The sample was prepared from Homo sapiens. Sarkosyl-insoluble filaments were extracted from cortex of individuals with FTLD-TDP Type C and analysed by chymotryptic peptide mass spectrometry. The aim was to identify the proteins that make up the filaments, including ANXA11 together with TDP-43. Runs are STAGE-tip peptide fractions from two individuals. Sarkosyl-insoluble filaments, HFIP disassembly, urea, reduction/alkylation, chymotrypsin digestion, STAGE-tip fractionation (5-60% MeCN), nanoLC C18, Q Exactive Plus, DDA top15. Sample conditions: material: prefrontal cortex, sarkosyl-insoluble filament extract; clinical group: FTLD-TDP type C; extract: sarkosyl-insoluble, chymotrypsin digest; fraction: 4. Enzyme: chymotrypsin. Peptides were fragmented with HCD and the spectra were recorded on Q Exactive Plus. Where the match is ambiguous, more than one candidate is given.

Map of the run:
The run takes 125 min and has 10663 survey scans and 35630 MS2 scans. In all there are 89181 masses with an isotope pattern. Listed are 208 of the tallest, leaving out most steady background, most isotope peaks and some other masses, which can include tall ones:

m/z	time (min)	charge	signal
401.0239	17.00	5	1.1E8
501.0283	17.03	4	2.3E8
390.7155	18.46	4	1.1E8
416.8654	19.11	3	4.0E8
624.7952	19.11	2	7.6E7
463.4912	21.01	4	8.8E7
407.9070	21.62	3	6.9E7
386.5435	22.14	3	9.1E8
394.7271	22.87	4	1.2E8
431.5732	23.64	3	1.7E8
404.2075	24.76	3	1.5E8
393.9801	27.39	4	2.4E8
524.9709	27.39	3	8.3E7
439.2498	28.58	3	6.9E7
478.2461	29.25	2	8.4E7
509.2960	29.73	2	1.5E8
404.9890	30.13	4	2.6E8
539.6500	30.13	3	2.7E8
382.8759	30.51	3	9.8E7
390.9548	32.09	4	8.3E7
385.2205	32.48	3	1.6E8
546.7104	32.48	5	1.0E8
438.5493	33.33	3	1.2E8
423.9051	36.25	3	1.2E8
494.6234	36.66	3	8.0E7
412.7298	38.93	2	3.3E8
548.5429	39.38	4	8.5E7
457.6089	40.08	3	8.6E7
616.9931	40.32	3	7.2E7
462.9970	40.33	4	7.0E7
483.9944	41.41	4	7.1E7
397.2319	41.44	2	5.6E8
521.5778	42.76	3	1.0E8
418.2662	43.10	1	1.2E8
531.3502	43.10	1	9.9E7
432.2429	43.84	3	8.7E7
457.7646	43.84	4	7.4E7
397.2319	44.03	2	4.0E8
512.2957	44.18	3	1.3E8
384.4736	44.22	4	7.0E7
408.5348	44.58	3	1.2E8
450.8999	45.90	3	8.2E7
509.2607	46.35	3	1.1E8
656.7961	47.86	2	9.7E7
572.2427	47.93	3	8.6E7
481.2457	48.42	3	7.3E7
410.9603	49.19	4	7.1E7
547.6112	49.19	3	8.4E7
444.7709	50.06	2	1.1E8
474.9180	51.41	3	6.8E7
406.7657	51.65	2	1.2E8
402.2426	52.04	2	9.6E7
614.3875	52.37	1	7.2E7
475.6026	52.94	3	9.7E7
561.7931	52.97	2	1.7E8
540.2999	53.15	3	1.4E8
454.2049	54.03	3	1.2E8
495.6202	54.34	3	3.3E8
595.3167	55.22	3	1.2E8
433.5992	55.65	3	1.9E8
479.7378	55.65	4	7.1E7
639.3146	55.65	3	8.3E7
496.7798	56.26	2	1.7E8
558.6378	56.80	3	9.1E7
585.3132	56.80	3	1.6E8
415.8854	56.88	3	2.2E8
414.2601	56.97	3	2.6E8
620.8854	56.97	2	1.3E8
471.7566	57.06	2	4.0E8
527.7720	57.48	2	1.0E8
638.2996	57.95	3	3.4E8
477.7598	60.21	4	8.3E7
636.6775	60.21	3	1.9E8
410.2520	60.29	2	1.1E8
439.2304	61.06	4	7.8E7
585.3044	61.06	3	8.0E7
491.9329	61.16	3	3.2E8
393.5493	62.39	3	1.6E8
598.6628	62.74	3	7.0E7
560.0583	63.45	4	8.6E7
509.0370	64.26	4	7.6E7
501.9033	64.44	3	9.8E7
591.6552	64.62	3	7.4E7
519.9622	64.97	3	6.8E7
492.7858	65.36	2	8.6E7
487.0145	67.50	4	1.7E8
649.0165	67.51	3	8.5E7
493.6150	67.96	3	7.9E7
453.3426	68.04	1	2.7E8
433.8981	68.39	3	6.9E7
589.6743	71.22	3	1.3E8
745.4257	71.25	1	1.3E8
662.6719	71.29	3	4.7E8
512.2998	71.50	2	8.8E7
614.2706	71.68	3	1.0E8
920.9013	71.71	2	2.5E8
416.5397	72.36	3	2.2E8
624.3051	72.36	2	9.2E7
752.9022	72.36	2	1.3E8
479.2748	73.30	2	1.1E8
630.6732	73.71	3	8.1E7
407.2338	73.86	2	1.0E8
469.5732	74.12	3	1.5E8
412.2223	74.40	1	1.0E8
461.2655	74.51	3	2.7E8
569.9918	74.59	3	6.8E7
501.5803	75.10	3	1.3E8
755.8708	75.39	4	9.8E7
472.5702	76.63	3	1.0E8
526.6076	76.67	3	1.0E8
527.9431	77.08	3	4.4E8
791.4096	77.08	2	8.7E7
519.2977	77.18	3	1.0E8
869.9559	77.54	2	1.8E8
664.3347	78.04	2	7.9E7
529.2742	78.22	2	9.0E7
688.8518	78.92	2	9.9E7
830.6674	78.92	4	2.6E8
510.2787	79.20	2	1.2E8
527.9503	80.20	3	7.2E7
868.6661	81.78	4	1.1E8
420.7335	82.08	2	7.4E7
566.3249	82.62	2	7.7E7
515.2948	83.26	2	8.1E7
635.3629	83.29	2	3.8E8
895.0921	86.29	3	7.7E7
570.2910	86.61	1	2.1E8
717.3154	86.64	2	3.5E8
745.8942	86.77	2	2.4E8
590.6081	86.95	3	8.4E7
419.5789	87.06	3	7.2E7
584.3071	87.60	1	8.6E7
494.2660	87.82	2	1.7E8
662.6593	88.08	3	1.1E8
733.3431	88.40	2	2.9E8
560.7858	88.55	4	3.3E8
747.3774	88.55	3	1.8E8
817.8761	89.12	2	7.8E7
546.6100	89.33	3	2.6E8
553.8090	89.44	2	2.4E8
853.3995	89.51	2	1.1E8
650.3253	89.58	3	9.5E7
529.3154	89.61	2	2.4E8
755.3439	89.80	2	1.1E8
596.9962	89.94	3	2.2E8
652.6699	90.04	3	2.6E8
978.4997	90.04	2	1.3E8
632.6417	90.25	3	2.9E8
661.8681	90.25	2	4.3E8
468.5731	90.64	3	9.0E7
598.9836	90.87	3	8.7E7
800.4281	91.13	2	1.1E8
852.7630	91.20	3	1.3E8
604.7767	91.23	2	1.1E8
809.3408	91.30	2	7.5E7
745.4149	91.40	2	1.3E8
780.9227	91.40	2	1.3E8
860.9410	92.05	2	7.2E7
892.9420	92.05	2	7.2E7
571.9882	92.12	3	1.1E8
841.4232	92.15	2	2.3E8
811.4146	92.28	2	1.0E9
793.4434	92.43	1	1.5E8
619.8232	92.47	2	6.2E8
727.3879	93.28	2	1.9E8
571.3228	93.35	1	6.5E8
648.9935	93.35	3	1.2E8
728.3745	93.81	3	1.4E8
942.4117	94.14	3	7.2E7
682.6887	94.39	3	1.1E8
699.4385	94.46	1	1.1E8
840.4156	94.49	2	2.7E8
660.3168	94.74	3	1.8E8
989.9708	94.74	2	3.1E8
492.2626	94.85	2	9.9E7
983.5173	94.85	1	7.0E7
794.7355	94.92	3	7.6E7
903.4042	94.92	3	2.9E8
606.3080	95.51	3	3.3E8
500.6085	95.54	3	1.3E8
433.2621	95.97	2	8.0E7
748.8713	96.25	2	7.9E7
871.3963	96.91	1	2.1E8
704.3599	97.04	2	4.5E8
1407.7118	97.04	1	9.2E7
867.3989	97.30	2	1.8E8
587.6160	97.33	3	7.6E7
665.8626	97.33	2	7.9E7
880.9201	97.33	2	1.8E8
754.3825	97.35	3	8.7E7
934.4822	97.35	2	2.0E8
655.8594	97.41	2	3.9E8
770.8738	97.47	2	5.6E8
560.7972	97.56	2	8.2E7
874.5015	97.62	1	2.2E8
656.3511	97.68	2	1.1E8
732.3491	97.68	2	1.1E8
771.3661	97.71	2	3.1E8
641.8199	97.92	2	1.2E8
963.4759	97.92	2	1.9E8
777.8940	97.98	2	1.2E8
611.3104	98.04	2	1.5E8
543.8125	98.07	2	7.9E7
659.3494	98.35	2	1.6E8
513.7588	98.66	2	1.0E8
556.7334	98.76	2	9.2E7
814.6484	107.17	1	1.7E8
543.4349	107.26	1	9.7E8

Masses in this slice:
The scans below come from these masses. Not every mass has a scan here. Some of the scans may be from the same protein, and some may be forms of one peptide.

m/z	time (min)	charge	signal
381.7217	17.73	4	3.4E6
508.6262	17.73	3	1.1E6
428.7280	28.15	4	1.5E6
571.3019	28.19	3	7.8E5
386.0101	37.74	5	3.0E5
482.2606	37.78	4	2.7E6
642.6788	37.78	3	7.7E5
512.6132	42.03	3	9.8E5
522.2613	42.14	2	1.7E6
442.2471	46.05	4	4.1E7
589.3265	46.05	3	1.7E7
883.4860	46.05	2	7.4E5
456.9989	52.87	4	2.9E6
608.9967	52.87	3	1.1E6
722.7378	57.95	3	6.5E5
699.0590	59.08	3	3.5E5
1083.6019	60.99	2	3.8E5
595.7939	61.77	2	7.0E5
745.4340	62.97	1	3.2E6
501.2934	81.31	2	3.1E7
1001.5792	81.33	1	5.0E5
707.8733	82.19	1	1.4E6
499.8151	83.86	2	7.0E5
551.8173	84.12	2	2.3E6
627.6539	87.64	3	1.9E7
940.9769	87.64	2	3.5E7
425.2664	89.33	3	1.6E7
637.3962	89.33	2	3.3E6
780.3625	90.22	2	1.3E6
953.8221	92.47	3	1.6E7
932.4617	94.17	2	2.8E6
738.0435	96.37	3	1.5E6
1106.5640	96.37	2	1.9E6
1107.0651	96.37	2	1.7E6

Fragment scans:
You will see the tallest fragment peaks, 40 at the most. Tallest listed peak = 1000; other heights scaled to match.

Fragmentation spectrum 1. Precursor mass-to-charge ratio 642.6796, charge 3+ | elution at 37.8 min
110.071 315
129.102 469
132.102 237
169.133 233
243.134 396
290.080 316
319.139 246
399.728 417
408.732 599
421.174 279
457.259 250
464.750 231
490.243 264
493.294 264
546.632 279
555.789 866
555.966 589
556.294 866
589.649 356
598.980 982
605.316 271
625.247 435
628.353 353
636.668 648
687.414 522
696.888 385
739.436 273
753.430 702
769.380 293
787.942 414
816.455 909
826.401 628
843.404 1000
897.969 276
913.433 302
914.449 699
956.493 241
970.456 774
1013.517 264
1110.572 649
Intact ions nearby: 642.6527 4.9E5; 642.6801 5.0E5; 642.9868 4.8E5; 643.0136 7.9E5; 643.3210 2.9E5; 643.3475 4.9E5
Explained peaks: 816.455 is b7; 555.789 is y9++; 556.294 is y9++ M+1; 753.430 is b13++; 914.449 is y7; 1110.572 is y9; 636.668 is parent-H2O+++; 408.732 is b7++; 687.414 is b6; 399.728 is b7-H2O++; 243.134 is y2-H2O; 696.888 is b12++; 628.353 is b11++; 290.080 is internal-C[Carbamidomethyl]E; 110.071 is imm(H); 421.174 is y3; 897.969 is b15++; 1013.517 is y8; 457.259 is b8++; 132.102 is y1
Plausible peptides: {"TLRTSKEPVSRHLC[Carbamidomethyl]EL": "99%"}

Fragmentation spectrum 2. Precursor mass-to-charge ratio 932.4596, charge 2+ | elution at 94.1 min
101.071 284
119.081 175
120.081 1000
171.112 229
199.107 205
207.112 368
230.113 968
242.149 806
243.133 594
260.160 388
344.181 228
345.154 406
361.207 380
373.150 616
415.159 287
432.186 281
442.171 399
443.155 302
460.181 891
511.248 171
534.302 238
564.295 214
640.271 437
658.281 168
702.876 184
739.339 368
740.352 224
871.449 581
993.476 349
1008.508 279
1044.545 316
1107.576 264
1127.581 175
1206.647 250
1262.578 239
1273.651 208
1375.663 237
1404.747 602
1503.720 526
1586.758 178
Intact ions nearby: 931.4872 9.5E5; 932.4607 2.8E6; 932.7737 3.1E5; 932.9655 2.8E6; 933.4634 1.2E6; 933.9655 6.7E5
Explained peaks: 120.081 is imm(F); 230.113 is internal-QT; 460.181 is b4; 242.149 is y2-H2O; 373.150 is b3; 1404.747 is y13; 243.133 is y2-NH3; 871.449 is y8; 1503.720 is b14; 640.271 is b6-H2O; 345.154 is a3; 442.171 is b4-H2O; 260.160 is y2; 361.207 is y3; 739.339 is b7-H2O; 993.476 is b9; 443.155 is b4-NH3; 101.071 is imm(Q); 432.186 is a4; 1008.508 is y9; 1107.576 is y10; 1206.647 is y11; 1262.578 is b12; 534.302 is internal-PTVVH; 1375.663 is b13; 171.112 is internal-PT-CO; 344.181 is y3-NH3; 199.107 is internal-PT; 702.876 is y13++; 1586.758 is b15-H2O; 511.248 is internal-PGDLQ; 658.281 is b6
Plausible peptides: {"[Gln->pyro-Glu]-QNFSPTVVHPGDLQTQL": "90%"}

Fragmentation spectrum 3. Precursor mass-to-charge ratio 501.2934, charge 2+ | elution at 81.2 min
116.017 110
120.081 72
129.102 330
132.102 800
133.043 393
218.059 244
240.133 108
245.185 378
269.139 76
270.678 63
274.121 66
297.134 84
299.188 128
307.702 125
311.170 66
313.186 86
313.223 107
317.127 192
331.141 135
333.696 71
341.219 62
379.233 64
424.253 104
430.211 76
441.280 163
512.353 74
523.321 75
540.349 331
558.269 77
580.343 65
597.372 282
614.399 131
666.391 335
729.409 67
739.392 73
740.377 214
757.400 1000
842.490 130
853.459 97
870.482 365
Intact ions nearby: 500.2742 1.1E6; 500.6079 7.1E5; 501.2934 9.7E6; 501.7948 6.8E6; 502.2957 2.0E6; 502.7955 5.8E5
Explained peaks: 757.400 is b7; 132.102 is y1; 133.043 is imm(C(cam)); 245.185 is y2; 870.482 is b8; 540.349 is b5; 597.372 is b6; 218.059 is internal-GC[Carbamidomethyl]; 740.377 is b7-NH3; 317.127 is internal-VGC[Carbamidomethyl]; 441.280 is b4; 331.141 is internal-GC[Carbamidomethyl]L; 842.490 is a8; 299.188 is b6++; 313.223 is b3; 424.253 is b4-NH3; 853.459 is b8-NH3; 313.186 is internal-ALQ; 430.211 is internal-VGC[Carbamidomethyl]L; 523.321 is b5-NH3; 512.353 is a5; 739.392 is b7-H2O; 729.409 is a7; 274.121 is internal-C[Carbamidomethyl]L; 580.343 is b6-NH3; 270.678 is b5++; 341.219 is internal-LQV
Plausible peptides: {"KALQVGC[Carbamidomethyl]LL": "99%"}

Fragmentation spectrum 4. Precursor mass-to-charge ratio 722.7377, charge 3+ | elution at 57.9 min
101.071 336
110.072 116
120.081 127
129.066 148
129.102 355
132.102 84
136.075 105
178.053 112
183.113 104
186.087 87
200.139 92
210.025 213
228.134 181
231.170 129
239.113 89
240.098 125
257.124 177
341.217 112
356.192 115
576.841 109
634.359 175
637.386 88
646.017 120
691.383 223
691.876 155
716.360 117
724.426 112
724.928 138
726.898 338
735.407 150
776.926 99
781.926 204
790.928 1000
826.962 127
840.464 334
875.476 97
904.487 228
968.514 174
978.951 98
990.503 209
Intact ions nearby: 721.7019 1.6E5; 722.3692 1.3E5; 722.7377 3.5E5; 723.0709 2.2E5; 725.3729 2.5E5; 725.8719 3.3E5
Explained peaks: 790.928 is b16++; 726.898 is b15++; 101.071 is imm(Q); 840.464 is b17++; 904.487 is b18++; 691.383 is b14++; 781.926 is b16-H2O++; 228.134 is internal-VQ; 257.124 is internal-QQ; 634.359 is b12++; 968.514 is b19++; 129.066 is internal-GA; 231.170 is y2; 356.192 is internal-QVQ; 341.217 is y3-H2O; 576.841 is b11++; 875.476 is y17-NH3++; 200.139 is internal-VQ-CO; 186.087 is internal-GGA; 132.102 is y1
Plausible peptides: {"AVQTKRVAAQVDGGAQVQQVL": "90%"}

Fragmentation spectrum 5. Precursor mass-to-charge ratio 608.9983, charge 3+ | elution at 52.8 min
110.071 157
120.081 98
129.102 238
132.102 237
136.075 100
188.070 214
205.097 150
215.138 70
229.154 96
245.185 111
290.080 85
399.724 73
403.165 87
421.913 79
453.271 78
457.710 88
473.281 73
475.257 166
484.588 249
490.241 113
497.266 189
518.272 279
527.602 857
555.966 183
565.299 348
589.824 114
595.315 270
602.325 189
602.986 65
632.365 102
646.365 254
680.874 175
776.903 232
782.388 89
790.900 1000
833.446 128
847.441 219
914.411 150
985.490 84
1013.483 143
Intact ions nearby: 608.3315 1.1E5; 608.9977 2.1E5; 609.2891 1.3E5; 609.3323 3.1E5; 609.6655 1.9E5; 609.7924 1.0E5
Explained peaks: 790.900 is b13++; 646.365 is b11++; 132.102 is y1; 847.441 is b14++; 602.325 is b5; 110.071 is imm(H); 589.824 is b10++; 245.185 is y2; 782.388 is b13-NH3++; 403.165 is internal-LC[Carbamidomethyl]E; 399.724 is b7++; 473.281 is b4; 602.986 is parent-H2O+++
Plausible peptides: {"RTSKEPVSRHLC[Carbamidomethyl]ELL": "99%"}

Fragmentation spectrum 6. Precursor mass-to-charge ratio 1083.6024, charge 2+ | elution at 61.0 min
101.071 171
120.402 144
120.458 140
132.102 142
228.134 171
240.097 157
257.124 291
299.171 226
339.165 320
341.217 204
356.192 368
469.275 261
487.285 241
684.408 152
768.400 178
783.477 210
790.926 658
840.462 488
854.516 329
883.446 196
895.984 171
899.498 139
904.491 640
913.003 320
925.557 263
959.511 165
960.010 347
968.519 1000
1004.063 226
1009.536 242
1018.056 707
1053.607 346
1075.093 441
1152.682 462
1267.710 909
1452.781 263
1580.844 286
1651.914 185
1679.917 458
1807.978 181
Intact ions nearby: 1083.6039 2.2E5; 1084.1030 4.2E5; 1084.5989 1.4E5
The same neutral mass as scan 4, at another charge, but 3 min later. Shared peaks include that scan's b16++, b17++, b18++, b19++ and y1.
Explained peaks: 968.519 is b19++; 1267.710 is b12; 1018.056 is b20++; 790.926 is b16++; 904.491 is b18++; 840.462 is b17++; 1152.682 is b11; 1679.917 is b17; 1075.093 is parent-NH3++; 356.192 is internal-QVQ; 960.010 is b19-NH3++; 1053.607 is b10; 854.516 is b8; 257.124 is internal-QQ; 1580.844 is b16; 925.557 is b9; 1452.781 is b15; 469.275 is y4-H2O; 1009.536 is b20-NH3++; 487.285 is y4; 299.171 is b3; 783.477 is b7; 341.217 is y3-H2O; 1651.914 is a17; 1807.978 is b18; 101.071 is imm(Q); 228.134 is internal-VQ; 895.984 is b18-NH3++; 959.511 is b19-H2O++; 684.408 is b6; 132.102 is y1; 899.498 is y9
Plausible peptides: {"AVQTKRVAAQVDGGAQVQQVL": "99%"}

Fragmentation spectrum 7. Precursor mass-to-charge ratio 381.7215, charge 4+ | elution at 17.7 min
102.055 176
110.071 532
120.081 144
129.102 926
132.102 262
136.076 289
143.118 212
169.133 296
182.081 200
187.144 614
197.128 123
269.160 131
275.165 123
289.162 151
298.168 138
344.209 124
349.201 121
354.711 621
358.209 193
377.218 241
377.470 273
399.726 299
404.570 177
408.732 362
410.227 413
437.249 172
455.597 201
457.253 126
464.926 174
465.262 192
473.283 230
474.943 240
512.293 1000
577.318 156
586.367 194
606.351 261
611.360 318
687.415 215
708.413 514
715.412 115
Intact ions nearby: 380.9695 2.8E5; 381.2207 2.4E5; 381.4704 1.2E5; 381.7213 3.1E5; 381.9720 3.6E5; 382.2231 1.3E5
Compared with scan 1, this peptide measures about 402.16 Da lighter. The peaks in common include that scan's b6, b7++, b8++ and y1. Shifted by that mass, divided by the ion's charge: that scan's y7 to 512.293 (y4 here), y8 to 611.360 (y5 here), y9 to 708.413 (y6 here), y9++ to 354.711 (y6++ here).
Explained peaks: 512.293 is y4; 354.711 is y6++; 187.144 is a2; 110.071 is imm(H); 708.413 is y6; 410.227 is y7-H2O++; 408.732 is b7++; 611.360 is y5; 399.726 is b7-H2O++; 377.470 is parent-H2O++++ M+1; 132.102 is y1; 377.218 is parent-H2O++++; 474.943 is y12+++; 473.283 is internal-RTSK; 687.415 is b6; 465.262 is b12+++ M+1; 102.055 is imm(E); 464.926 is b12+++; 437.249 is y11+++; 577.318 is y10++; 289.162 is y10++++; 269.160 is y2; 457.253 is b8++; 344.209 is b6++; 197.128 is b2-H2O
Plausible peptides: {"TLRTSKEPVSRHL": "99%"}

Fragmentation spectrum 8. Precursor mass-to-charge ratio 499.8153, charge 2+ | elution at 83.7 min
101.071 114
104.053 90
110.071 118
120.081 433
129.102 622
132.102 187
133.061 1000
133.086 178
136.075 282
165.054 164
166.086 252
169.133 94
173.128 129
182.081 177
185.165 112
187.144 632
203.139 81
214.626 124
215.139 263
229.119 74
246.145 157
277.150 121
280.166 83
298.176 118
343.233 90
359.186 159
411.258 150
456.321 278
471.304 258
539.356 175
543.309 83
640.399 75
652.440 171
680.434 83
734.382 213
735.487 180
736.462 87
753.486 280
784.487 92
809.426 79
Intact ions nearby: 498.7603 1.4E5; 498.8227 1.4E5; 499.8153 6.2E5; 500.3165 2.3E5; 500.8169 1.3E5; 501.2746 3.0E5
Explained peaks: 133.061 is y1; 187.144 is a2; 753.486 is b7; 456.321 is b4; 215.139 is b2; 652.440 is b6; 246.145 is y2; 411.258 is internal-LPVT; 298.176 is internal-PVT; 784.487 is y7; 343.233 is b3; 736.462 is b7-NH3; 280.166 is internal-PVT-H2O; 543.309 is y5; 229.119 is y2-NH3
Plausible peptides: {"TLKLPVTIN": "99%"}

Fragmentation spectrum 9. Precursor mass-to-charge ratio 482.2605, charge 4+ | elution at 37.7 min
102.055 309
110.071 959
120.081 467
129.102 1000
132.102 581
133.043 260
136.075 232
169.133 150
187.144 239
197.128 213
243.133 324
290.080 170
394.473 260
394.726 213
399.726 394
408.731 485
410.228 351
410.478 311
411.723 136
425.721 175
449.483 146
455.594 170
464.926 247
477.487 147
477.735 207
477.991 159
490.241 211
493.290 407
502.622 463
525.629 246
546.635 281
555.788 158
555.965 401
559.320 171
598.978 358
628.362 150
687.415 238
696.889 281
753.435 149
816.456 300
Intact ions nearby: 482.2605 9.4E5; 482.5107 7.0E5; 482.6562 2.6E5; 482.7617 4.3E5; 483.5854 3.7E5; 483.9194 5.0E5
The same neutral mass as scan 1, in a different charge state and at about the same time. The peaks in common include scan 1's b6, b7, b7++, b11++, b12++, b13++, y1 and y9++.
Explained peaks: 110.071 is imm(H); 132.102 is y1; 408.731 is b7++; 502.622 is b13+++; 555.965 is b14+++; 399.726 is b7-H2O++; 598.978 is b15+++; 243.133 is y2-H2O; 102.055 is imm(E); 816.456 is b7; 696.889 is b12++; 133.043 is imm(C(cam)); 464.926 is b12+++; 187.144 is a2; 687.415 is b6; 197.128 is b2-H2O; 559.320 is b5; 290.080 is internal-C[Carbamidomethyl]E; 555.788 is y9++; 628.362 is b11++; 753.435 is b13++
Plausible peptides: {"TLRTSKEPVSRHLC[Carbamidomethyl]EL": "99%"}

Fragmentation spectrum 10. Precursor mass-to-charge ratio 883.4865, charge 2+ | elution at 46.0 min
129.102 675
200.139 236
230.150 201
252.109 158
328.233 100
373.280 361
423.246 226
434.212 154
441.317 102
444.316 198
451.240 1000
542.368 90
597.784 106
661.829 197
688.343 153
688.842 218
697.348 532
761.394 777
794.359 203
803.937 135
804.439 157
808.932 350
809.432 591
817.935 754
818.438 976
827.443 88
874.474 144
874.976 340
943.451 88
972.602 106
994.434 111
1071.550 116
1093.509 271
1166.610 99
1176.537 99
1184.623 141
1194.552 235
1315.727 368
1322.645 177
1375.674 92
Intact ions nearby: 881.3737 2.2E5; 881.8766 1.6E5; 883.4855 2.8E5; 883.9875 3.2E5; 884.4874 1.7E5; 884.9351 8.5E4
Explained peaks: 451.240 is b4; 818.438 is b15++ M+1; 761.394 is b14++; 817.935 is b15++; 809.432 is b15-H2O++ M+1; 697.348 is b13++; 1315.727 is y12; 373.280 is y3; 808.932 is b15-H2O++; 874.976 is parent-NH3++; 1093.509 is b10; 200.139 is b2; 1194.552 is b11; 423.246 is a4; 688.842 is b13-H2O++ M+1; 794.359 is b7; 230.150 is internal-TK; 444.316 is y4; 661.829 is b12++; 1322.645 is b12; 252.109 is internal-NH; 434.212 is b4-NH3; 688.343 is b13-H2O++; 874.474 is parent-H2O++; 994.434 is b9; 597.784 is b11++; 972.602 is y9; 441.317 is internal-KAKL; 328.233 is internal-KAK; 1176.537 is b11-H2O; 1375.674 is b13-H2O
Plausible peptides: {"KANHPMDAEVTKAKLL": "99%"}

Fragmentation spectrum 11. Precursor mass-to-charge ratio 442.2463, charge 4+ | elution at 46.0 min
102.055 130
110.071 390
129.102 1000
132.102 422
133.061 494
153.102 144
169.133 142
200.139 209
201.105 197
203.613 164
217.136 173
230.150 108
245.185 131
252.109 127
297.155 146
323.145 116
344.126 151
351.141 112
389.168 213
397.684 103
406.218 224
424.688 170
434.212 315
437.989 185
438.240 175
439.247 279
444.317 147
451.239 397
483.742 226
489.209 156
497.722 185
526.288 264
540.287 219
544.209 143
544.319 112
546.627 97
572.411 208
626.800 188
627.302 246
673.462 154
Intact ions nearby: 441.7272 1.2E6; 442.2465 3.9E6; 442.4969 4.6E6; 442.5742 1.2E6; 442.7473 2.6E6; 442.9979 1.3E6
The same neutral mass as scan 10, at another charge and at about the same time. Shared peaks include scan 10's b2, b4 and y4.
Explained peaks: 132.102 is y1; 451.239 is b4; 110.071 is imm(H); 434.212 is b4-NH3; 439.247 is y12+++; 389.168 is b7-NH3++; 200.139 is b2; 572.411 is y5; 497.722 is b9++; 437.989 is parent-NH3++++; 438.240 is parent-NH3++++ M+1; 424.688 is b8-NH3++; 489.209 is b9-NH3++; 673.462 is y6; 344.126 is internal-PMD; 444.317 is y4; 297.155 is b3-NH3; 544.209 is internal-PMDAE; 245.185 is y2; 102.055 is imm(E); 252.109 is internal-NH; 323.145 is internal-ANH; 544.319 is y10++; 230.150 is internal-TK; 397.684 is b7++; 546.627 is y15+++
Plausible peptides: {"KANHPMDAEVTKAKLL": "99%"}

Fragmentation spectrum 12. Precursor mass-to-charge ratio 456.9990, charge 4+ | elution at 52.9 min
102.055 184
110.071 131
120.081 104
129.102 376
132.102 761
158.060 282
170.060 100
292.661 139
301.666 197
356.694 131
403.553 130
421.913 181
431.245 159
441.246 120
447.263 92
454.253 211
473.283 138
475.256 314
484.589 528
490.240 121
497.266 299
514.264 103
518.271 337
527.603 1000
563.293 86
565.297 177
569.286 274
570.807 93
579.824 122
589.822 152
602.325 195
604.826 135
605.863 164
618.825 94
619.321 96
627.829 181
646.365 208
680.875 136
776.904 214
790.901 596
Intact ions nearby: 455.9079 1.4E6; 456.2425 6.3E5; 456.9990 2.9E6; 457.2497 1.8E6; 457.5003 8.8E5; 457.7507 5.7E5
The same neutral mass as scan 5, in a different charge state and at about the same time. The peaks in common include that scan's b4, b5, b10++, b11++, b13++ and y1.
Explained peaks: 527.603 is b13+++; 132.102 is y1; 790.901 is b13++; 484.589 is b12+++; 646.365 is b11++; 301.666 is b5++; 602.325 is b5; 102.055 is imm(E); 565.297 is b14+++; 431.245 is b11+++; 589.822 is b10++; 292.661 is b5-H2O++; 473.283 is b4; 110.071 is imm(H)
Plausible peptides: {"RTSKEPVSRHLC[Carbamidomethyl]ELL": "99%"}

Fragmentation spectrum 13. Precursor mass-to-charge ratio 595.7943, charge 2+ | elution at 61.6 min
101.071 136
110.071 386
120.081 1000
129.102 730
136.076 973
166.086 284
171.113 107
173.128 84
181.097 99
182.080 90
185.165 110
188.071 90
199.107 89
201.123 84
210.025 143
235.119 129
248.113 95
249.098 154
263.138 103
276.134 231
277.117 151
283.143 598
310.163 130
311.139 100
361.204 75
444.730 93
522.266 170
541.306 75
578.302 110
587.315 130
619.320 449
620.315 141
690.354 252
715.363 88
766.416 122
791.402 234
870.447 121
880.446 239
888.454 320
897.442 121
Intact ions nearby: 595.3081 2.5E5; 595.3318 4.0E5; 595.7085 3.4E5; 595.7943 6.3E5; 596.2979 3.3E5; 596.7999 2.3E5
Explained peaks: 120.081 is imm(F); 136.076 is imm(Y); 283.143 is a2; 166.086 is y1; 880.446 is y8; 276.134 is y2-H2O; 522.266 is y9++; 277.117 is y2-NH3; 101.071 is imm(Q); 897.442 is b8; 311.139 is b2
Plausible peptides: {"FYGNKTSVQF": "90%"}

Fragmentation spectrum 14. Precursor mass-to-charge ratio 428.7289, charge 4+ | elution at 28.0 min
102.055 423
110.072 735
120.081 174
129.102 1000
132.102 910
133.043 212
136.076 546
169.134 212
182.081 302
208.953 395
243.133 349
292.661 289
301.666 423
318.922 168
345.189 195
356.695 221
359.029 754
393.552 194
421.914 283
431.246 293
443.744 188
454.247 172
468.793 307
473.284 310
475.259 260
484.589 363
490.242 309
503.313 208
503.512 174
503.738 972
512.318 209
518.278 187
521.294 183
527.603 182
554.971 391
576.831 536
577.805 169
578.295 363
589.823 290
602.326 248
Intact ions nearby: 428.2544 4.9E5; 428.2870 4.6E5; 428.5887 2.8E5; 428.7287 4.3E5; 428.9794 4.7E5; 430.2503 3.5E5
Relative to scan 12, the neutral mass is about 113.08 Da lighter. Recurring here: that scan's b4, b5, b5++, b10++, b11+++, b12+++, b13+++ and y1.
Explained peaks: 132.102 is y1; 110.072 is imm(H); 102.055 is imm(E); 301.666 is b5++; 484.589 is b12+++; 243.133 is y2-H2O; 473.284 is b4; 431.246 is b11+++; 589.823 is b10++; 292.661 is b5-H2O++; 602.326 is b5; 133.043 is imm(C(cam)); 345.189 is b3; 393.552 is b10+++; 521.294 is b9++; 527.603 is b13+++
Plausible peptides: {"RTSKEPVSRHLC[Carbamidomethyl]EL": "99%"}

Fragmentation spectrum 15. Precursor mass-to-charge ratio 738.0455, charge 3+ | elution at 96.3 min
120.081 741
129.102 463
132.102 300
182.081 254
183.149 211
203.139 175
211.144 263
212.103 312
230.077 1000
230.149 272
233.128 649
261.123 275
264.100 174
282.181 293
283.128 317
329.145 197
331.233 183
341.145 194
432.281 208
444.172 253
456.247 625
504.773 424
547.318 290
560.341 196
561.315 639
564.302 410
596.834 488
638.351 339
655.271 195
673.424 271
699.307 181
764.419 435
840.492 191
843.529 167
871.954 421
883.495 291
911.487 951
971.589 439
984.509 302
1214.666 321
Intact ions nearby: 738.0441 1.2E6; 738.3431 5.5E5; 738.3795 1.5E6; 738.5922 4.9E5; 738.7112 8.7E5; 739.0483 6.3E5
Explained peaks: 230.077 is b2; 120.081 is imm(F); 971.589 is y10; 132.102 is y1; 673.424 is y6; 444.172 is b4; 432.281 is y4; 329.145 is b3; 560.341 is y5; 655.271 is b6; 341.145 is internal-NPE; 331.233 is y3; 699.307 is internal-PNPENF; 203.139 is y2; 843.529 is y8
Plausible peptides: {"DNVDPNPENFVGAGIIQTKAL": "99%"}

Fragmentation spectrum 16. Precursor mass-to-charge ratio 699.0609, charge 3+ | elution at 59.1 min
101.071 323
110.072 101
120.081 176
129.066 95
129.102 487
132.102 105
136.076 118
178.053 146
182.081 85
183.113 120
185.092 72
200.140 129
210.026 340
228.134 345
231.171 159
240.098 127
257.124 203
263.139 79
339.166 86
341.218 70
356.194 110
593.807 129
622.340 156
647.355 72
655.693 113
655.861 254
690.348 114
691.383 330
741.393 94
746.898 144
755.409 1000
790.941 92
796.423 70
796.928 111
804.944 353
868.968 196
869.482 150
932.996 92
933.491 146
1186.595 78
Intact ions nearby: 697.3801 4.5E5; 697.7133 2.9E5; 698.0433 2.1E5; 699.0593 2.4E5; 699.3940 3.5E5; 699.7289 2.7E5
Relative to scan 6, this peptide measures about 71.03 Da lighter. Recurring here: scan 6's y1. Moved by the same mass, divided by the ion's charge: scan 6's b3 to 228.134 (b2 here), b16++ to 755.409 (b15++ here), b17++ to 804.944 (b16++ here), b18++ to 868.968 (b17++ here), b19++ to 932.996 (b18++ here).
Explained peaks: 755.409 is b15++; 804.944 is b16++; 228.134 is b2; 691.383 is b14++; 101.071 is imm(Q); 655.861 is b13++; 257.124 is internal-QQ; 868.968 is b17++; 231.171 is y2; 933.491 is b18++ M+1; 746.898 is b15-NH3++; 200.140 is a2; 796.928 is b16-NH3++ M+1; 356.194 is internal-QVQ; 132.102 is y1; 129.066 is internal-GA; 932.996 is b18++; 647.355 is b13-NH3++; 796.423 is b16-NH3++; 341.218 is y3-H2O
Plausible peptides: {"VQTKRVAAQVDGGAQVQQVL": "90%"}

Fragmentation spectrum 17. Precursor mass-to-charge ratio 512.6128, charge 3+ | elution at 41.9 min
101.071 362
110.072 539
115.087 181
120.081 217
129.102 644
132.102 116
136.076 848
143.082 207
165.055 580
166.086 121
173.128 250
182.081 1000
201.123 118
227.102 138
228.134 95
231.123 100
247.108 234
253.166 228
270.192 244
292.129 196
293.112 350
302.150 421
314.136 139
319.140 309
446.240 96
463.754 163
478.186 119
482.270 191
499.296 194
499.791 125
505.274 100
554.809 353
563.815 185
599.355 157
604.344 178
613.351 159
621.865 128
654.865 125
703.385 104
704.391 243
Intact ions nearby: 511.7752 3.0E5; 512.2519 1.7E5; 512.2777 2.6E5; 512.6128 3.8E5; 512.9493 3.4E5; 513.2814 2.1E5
Explained peaks: 182.081 is y1; 136.076 is imm(Y); 101.071 is imm(Q); 554.809 is b10-H2O++; 293.112 is y2-NH3; 270.192 is b2; 253.166 is b2-NH3; 292.129 is y2-H2O; 482.270 is b4; 563.815 is b10++; 604.344 is b11-H2O++; 463.754 is b8++; 613.351 is b11++
Plausible peptides: {"LRPDSKTQVTVQY isolated at M+1": "99%"}

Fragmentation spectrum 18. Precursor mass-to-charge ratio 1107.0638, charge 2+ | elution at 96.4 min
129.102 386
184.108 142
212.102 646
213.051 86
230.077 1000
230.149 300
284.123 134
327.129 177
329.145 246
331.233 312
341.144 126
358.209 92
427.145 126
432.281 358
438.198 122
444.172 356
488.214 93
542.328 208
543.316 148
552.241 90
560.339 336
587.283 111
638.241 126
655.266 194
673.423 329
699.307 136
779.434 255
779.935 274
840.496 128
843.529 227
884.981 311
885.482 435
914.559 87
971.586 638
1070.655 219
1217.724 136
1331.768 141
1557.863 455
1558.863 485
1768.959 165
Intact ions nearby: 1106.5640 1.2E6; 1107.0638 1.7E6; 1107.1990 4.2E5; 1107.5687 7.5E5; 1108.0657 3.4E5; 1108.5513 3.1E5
Explained peaks: 230.077 is b2; 212.102 is internal-PN; 971.586 is y10; 1558.863 is y15 M+1; 1557.863 is y15; 885.482 is y17++ M+1; 432.281 is y4; 444.172 is b4; 560.339 is y5; 673.423 is y6; 331.233 is y3; 884.981 is y17++; 230.149 is internal-TK; 779.935 is y15++ M+1; 779.434 is y15++; 329.145 is b3; 843.529 is y8; 1070.655 is y11; 542.328 is y5-H2O; 655.266 is b6; 327.129 is internal-DPN; 1768.959 is y17; 543.316 is y5-NH3; 184.108 is internal-PN-CO; 1331.768 is y13; 1217.724 is y12; 699.307 is internal-PNPENF; 427.145 is b4-NH3; 341.144 is internal-NPE; 638.241 is b6-NH3; 438.198 is internal-PNPE; 587.283 is internal-PENFV; 488.214 is internal-PENF; 358.209 is internal-QTK; 552.241 is internal-PNPEN; 914.559 is y9; 213.051 is b2-NH3
Plausible peptides: {"DNVDPNPENFVGAGIIQTKAL isolated at M+1": "99%"}

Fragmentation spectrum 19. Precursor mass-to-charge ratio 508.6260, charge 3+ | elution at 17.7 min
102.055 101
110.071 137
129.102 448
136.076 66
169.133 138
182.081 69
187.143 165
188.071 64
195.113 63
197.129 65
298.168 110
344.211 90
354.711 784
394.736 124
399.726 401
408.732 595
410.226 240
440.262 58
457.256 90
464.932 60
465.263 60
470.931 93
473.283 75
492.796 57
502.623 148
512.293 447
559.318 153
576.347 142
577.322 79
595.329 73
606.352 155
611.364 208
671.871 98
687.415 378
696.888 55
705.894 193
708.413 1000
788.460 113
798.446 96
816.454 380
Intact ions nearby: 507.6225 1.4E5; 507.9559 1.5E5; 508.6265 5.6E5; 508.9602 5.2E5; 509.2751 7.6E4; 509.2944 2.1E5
The same neutral mass as scan 7, at another charge and at about the same time. Shared peaks include scan 7's b6++, b7++, b8++, y4, y5, y6, y6++ and y10++.
Explained peaks: 708.413 is y6; 354.711 is y6++; 408.732 is b7++; 512.293 is y4; 399.726 is b7-H2O++; 816.454 is b7; 687.415 is b6; 410.226 is y7-H2O++; 611.364 is y5; 187.143 is a2; 559.318 is b5; 502.623 is parent-H2O+++; 110.071 is imm(H); 788.460 is a7; 102.055 is imm(E); 798.446 is b7-H2O; 457.256 is b8++; 344.211 is b6++; 577.322 is y10++; 473.283 is internal-RTSK; 197.129 is b2-H2O; 440.262 is internal-PVSR; 696.888 is b12++
Plausible peptides: {"TLRTSKEPVSRHL": "99%"}

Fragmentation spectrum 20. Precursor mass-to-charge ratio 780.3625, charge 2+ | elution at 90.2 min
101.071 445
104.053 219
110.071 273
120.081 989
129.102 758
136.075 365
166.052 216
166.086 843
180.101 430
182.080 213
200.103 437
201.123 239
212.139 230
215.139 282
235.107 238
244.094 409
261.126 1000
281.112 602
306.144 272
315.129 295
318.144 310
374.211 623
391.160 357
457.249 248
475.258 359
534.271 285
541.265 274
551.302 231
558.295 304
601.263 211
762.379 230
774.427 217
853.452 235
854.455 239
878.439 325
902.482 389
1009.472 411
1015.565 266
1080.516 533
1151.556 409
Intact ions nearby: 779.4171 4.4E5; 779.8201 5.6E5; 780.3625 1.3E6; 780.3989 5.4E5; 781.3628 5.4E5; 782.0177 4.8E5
Explained peaks: 120.081 is imm(F); 166.086 is y1; 281.112 is y2; 1080.516 is b9; 101.071 is imm(Q); 1009.472 is b8; 1151.556 is b10; 391.160 is y3-H2O; 878.439 is b7; 315.129 is internal-AQD; 534.271 is b4-NH3; 551.302 is b4; 104.053 is imm(M); 601.263 is internal-PTEMAA
Plausible peptides: {"KFFQPTEMAAQDF": "99%"}

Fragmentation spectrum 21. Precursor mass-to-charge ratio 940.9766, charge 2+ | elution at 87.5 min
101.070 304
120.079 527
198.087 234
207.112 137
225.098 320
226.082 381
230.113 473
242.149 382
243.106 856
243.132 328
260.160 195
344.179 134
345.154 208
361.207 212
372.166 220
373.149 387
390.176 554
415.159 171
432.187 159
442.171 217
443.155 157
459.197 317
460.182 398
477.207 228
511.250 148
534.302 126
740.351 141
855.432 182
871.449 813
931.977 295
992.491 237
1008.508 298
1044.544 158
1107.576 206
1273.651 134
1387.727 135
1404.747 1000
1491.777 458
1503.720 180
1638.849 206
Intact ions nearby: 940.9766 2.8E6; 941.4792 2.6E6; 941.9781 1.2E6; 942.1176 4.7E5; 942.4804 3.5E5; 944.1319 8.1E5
Compared with scan 2, the neutral mass is about 17.03 Da heavier. The peaks in common include that scan's y2, y3, y8, y9 and y13. Shifted by that mass: that scan's b3 to 390.176, b4 to 477.207.
Explained peaks: 1404.747 is y13; 243.106 is b2; 871.449 is y8; 390.176 is b3; 120.079 is imm(F); 230.113 is internal-QT; 1491.777 is y14; 460.182 is b4-NH3; 373.149 is b3-NH3; 242.149 is y2-H2O; 226.082 is b2-NH3; 243.132 is y2-NH3; 225.098 is b2-H2O; 459.197 is b4-H2O; 101.070 is a1; 1008.508 is y9; 931.977 is parent-H2O++; 992.491 is b9-H2O; 477.207 is b4; 372.166 is b3-H2O; 361.207 is y3; 1638.849 is y15; 260.160 is y2; 855.432 is b8-H2O; 1503.720 is b14-NH3; 511.250 is internal-PGDLQ; 1387.727 is y13-NH3; 344.179 is y3-NH3; 534.302 is internal-PTVVH
Plausible peptides: {"QNFSPTVVHPGDLQTQL": "99%"}

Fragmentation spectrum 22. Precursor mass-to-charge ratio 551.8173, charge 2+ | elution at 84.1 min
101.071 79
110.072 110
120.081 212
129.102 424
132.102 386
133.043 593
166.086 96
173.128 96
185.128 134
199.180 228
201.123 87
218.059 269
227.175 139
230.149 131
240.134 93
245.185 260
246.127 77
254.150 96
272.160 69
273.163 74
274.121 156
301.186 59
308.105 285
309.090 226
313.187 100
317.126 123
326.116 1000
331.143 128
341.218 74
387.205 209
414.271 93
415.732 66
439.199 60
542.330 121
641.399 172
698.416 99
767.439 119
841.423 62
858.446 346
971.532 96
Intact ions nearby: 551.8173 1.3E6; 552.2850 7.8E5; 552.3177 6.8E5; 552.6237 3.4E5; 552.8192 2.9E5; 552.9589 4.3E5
Against scan 3, the neutral mass is about 101.05 Da heavier. Recurring here: that scan's y1 and y2. Moved by the same mass: scan 3's b3 to 414.271 (b4 here), b4 to 542.330 (b5 here), b5 to 641.399 (b6 here), b6 to 698.416 (b7 here), b7 to 858.446 (b8 here).
Explained peaks: 133.043 is imm(C(cam)); 132.102 is y1; 858.446 is b8; 245.185 is y2; 387.205 is y3-H2O; 641.399 is b6; 227.175 is y2-H2O; 230.149 is b2; 331.143 is internal-GC[Carbamidomethyl]L; 317.126 is internal-VGC[Carbamidomethyl]; 542.330 is b5; 313.187 is internal-ALQ; 698.416 is b7; 971.532 is b9; 414.271 is b4; 101.071 is imm(Q); 341.218 is internal-LQV; 841.423 is b8-NH3; 301.186 is b3
Plausible peptides: {"TKALQVGC[Carbamidomethyl]LL": "99%"}

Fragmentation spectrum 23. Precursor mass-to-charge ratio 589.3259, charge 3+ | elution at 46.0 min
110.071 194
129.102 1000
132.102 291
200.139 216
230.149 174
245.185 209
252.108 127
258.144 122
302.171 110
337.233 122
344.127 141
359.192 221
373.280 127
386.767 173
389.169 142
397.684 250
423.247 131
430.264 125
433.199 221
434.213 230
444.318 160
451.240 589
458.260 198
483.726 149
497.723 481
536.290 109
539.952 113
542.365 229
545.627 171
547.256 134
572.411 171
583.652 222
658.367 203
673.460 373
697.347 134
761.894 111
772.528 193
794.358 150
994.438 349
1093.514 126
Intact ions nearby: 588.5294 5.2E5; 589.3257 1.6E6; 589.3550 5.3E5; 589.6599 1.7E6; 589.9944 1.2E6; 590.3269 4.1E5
The same neutral mass as scan 11, at another charge and at about the same time. Shared peaks include scan 11's b4, b7++, b9++, y1, y2, y4, y5 and y6.
Explained peaks: 451.240 is b4; 497.723 is b9++; 673.460 is y6; 994.438 is b9; 132.102 is y1; 397.684 is b7++; 434.213 is b4-NH3; 583.652 is parent-NH3+++; 433.199 is b8++; 200.139 is b2; 245.185 is y2; 658.367 is y12++; 458.260 is internal-EVTK; 110.071 is imm(H); 772.528 is y7; 230.149 is internal-TK; 386.767 is y7++; 572.411 is y5; 444.318 is y4; 794.358 is b7; 389.169 is b7-NH3++; 344.127 is internal-PMD; 547.256 is b10++; 697.347 is b13++; 423.247 is a4; 252.108 is internal-NH; 373.280 is y3; 1093.514 is b10; 337.233 is y6++
Plausible peptides: {"KANHPMDAEVTKAKLL": "99%"}

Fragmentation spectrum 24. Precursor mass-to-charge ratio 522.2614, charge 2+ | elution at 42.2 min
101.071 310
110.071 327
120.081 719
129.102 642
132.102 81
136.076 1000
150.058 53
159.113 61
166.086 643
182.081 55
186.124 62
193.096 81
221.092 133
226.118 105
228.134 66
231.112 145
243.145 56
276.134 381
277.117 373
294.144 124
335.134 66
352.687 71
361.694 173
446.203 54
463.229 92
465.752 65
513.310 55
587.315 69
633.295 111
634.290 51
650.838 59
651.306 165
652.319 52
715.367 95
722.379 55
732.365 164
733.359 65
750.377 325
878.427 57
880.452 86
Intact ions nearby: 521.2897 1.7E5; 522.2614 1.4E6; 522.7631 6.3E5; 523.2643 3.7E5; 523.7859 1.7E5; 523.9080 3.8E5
Against scan 13, this peptide measures about 147.07 Da lighter. The peaks in common include that scan's y1 and y8. Shifted by that mass: scan 13's b8 to 750.377 (b7 here).
Explained peaks: 136.076 is imm(Y); 120.081 is imm(F); 166.086 is y1; 276.134 is y2-H2O; 277.117 is y2-NH3; 750.377 is b7; 101.071 is imm(Q); 651.306 is b6; 732.365 is b7-H2O; 221.092 is b2; 294.144 is y2; 633.295 is b6-H2O; 463.229 is b4; 880.452 is y8; 193.096 is a2; 335.134 is b3; 228.134 is internal-VQ; 878.427 is b8; 243.145 is internal-NK; 722.379 is a7; 446.203 is b4-NH3
Plausible peptides: {"YGNKTSVQF": "99%"}

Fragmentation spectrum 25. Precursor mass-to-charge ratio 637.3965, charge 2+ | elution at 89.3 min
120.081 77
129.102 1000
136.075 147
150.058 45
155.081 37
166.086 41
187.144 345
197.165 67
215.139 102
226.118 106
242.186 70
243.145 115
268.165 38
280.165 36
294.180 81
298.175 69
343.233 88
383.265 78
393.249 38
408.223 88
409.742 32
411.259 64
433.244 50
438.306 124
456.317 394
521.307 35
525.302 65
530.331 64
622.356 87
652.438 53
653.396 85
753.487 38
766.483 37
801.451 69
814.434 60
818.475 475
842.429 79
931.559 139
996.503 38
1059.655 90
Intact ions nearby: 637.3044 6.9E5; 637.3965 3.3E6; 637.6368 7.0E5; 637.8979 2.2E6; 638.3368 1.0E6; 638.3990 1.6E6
Against scan 8, the neutral mass is about 275.16 Da heavier. Shared peaks include that scan's b2, b3, b4, b6 and b7. Shifted by that mass: that scan's y1 to 408.223 (y3 here), y2 to 521.307 (y4 here), y5 to 818.475 (y7 here), y7 to 1059.655 (y9 here).
Explained peaks: 818.475 is y7; 456.317 is b4; 187.144 is a2; 931.559 is y8; 438.306 is b4-H2O; 243.145 is internal-NK; 215.139 is b2; 1059.655 is y9; 408.223 is y3; 343.233 is b3; 622.356 is y5; 653.396 is internal-PVTINK; 294.180 is y2; 120.081 is imm(F); 242.186 is internal-LK; 801.451 is y7-NH3; 298.175 is internal-PVT; 525.302 is internal-PVTIN; 411.259 is internal-LPVT; 530.331 is y9++; 652.438 is b6; 166.086 is y1; 753.487 is b7; 280.165 is internal-PVT-H2O; 521.307 is y4; 409.742 is y7++
Plausible peptides: {"TLKLPVTINKF": "99%"}

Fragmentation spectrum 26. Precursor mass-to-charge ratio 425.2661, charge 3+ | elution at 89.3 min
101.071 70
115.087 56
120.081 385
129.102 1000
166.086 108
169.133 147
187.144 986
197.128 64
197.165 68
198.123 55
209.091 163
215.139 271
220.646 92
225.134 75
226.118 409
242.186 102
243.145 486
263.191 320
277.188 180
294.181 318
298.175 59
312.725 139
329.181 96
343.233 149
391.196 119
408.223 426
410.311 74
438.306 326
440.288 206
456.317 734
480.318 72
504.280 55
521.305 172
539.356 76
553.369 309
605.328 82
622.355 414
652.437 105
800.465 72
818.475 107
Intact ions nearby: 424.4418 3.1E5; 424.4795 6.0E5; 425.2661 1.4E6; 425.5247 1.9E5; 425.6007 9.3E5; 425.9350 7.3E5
Same neutral mass as scan 25, at another charge and at about the same time. The peaks in common include that scan's b4, b6, y1, y2, y3, y4, y5 and y7.
Explained peaks: 187.144 is a2; 456.317 is b4; 243.145 is internal-NK; 408.223 is y3; 622.355 is y5; 120.081 is imm(F); 438.306 is b4-H2O; 294.181 is y2; 553.369 is b5; 215.139 is b2; 277.188 is b5++; 521.305 is y4; 343.233 is b3; 391.196 is y3-NH3; 166.086 is y1; 818.475 is y7; 652.437 is b6; 242.186 is internal-LK; 329.181 is internal-TIN; 605.328 is y5-NH3; 800.465 is y7-H2O; 197.128 is b2-H2O; 298.175 is internal-PVT; 504.280 is y4-NH3
Plausible peptides: {"TLKLPVTINKF": "99%"}

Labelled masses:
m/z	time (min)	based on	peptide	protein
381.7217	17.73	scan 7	TLRTSKEPVSRHL	AP2A1
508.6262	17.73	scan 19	TLRTSKEPVSRHL	AP2A1
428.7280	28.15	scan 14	RTSKEPVSRHLC[Carbamidomethyl]EL	AP2A1
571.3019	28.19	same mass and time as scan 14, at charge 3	RTSKEPVSRHLC[Carbamidomethyl]EL	AP2A1
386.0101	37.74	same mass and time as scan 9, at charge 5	TLRTSKEPVSRHLC[Carbamidomethyl]EL	AP2A1
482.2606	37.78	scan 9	TLRTSKEPVSRHLC[Carbamidomethyl]EL	AP2A1
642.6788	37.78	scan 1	TLRTSKEPVSRHLC[Carbamidomethyl]EL	AP2A1
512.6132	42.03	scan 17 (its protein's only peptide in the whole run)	LRPDSKTQVTVQY isolated at M+1	MAT2A (or a close relative) (rests on one peptide)
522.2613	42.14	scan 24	YGNKTSVQF	AP2A1
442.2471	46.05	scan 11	KANHPMDAEVTKAKLL	AP2A1
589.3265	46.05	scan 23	KANHPMDAEVTKAKLL	AP2A1
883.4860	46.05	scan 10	KANHPMDAEVTKAKLL	AP2A1
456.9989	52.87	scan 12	RTSKEPVSRHLC[Carbamidomethyl]ELL	AP2A1
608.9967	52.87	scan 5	RTSKEPVSRHLC[Carbamidomethyl]ELL	AP2A1
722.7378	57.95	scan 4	AVQTKRVAAQVDGGAQVQQVL	AP2A1
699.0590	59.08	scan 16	VQTKRVAAQVDGGAQVQQVL	AP2A1
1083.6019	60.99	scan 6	AVQTKRVAAQVDGGAQVQQVL	AP2A1
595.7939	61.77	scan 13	FYGNKTSVQF	AP2A1
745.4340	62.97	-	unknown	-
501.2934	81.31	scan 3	KALQVGC[Carbamidomethyl]LL	AP2A1
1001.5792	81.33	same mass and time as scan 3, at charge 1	KALQVGC[Carbamidomethyl]LL	AP2A1
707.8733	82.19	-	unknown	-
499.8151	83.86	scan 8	TLKLPVTIN	AP2A1
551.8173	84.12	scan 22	TKALQVGC[Carbamidomethyl]LL	AP2A1
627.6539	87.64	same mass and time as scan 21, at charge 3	QNFSPTVVHPGDLQTQL	AP2A1
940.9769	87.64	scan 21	QNFSPTVVHPGDLQTQL	AP2A1
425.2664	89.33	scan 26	TLKLPVTINKF	AP2A1
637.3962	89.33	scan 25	TLKLPVTINKF	AP2A1
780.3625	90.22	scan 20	KFFQPTEMAAQDF	AP2A1
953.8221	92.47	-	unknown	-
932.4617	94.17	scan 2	[Gln->pyro-Glu]-QNFSPTVVHPGDLQTQL	AP2A1
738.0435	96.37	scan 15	DNVDPNPENFVGAGIIQTKAL	AP2A1
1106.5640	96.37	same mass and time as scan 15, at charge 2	DNVDPNPENFVGAGIIQTKAL	AP2A1
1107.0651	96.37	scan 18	DNVDPNPENFVGAGIIQTKAL isolated at M+1	AP2A1

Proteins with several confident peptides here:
- Scans 1, 2, 3, 4, 5, 6, 7, 8, 9, 10, 11, 12, 13, 14, 15, 16, 18, 19, 20, 21, 22, 23, 24, 25 and 26: 16 peptides of AP-2 complex subunit alpha-1 (AP2A1, O95782). These scans cover residues 779-826, 854-875, 894-909, 917-943 and 957-973 of its 977 residues.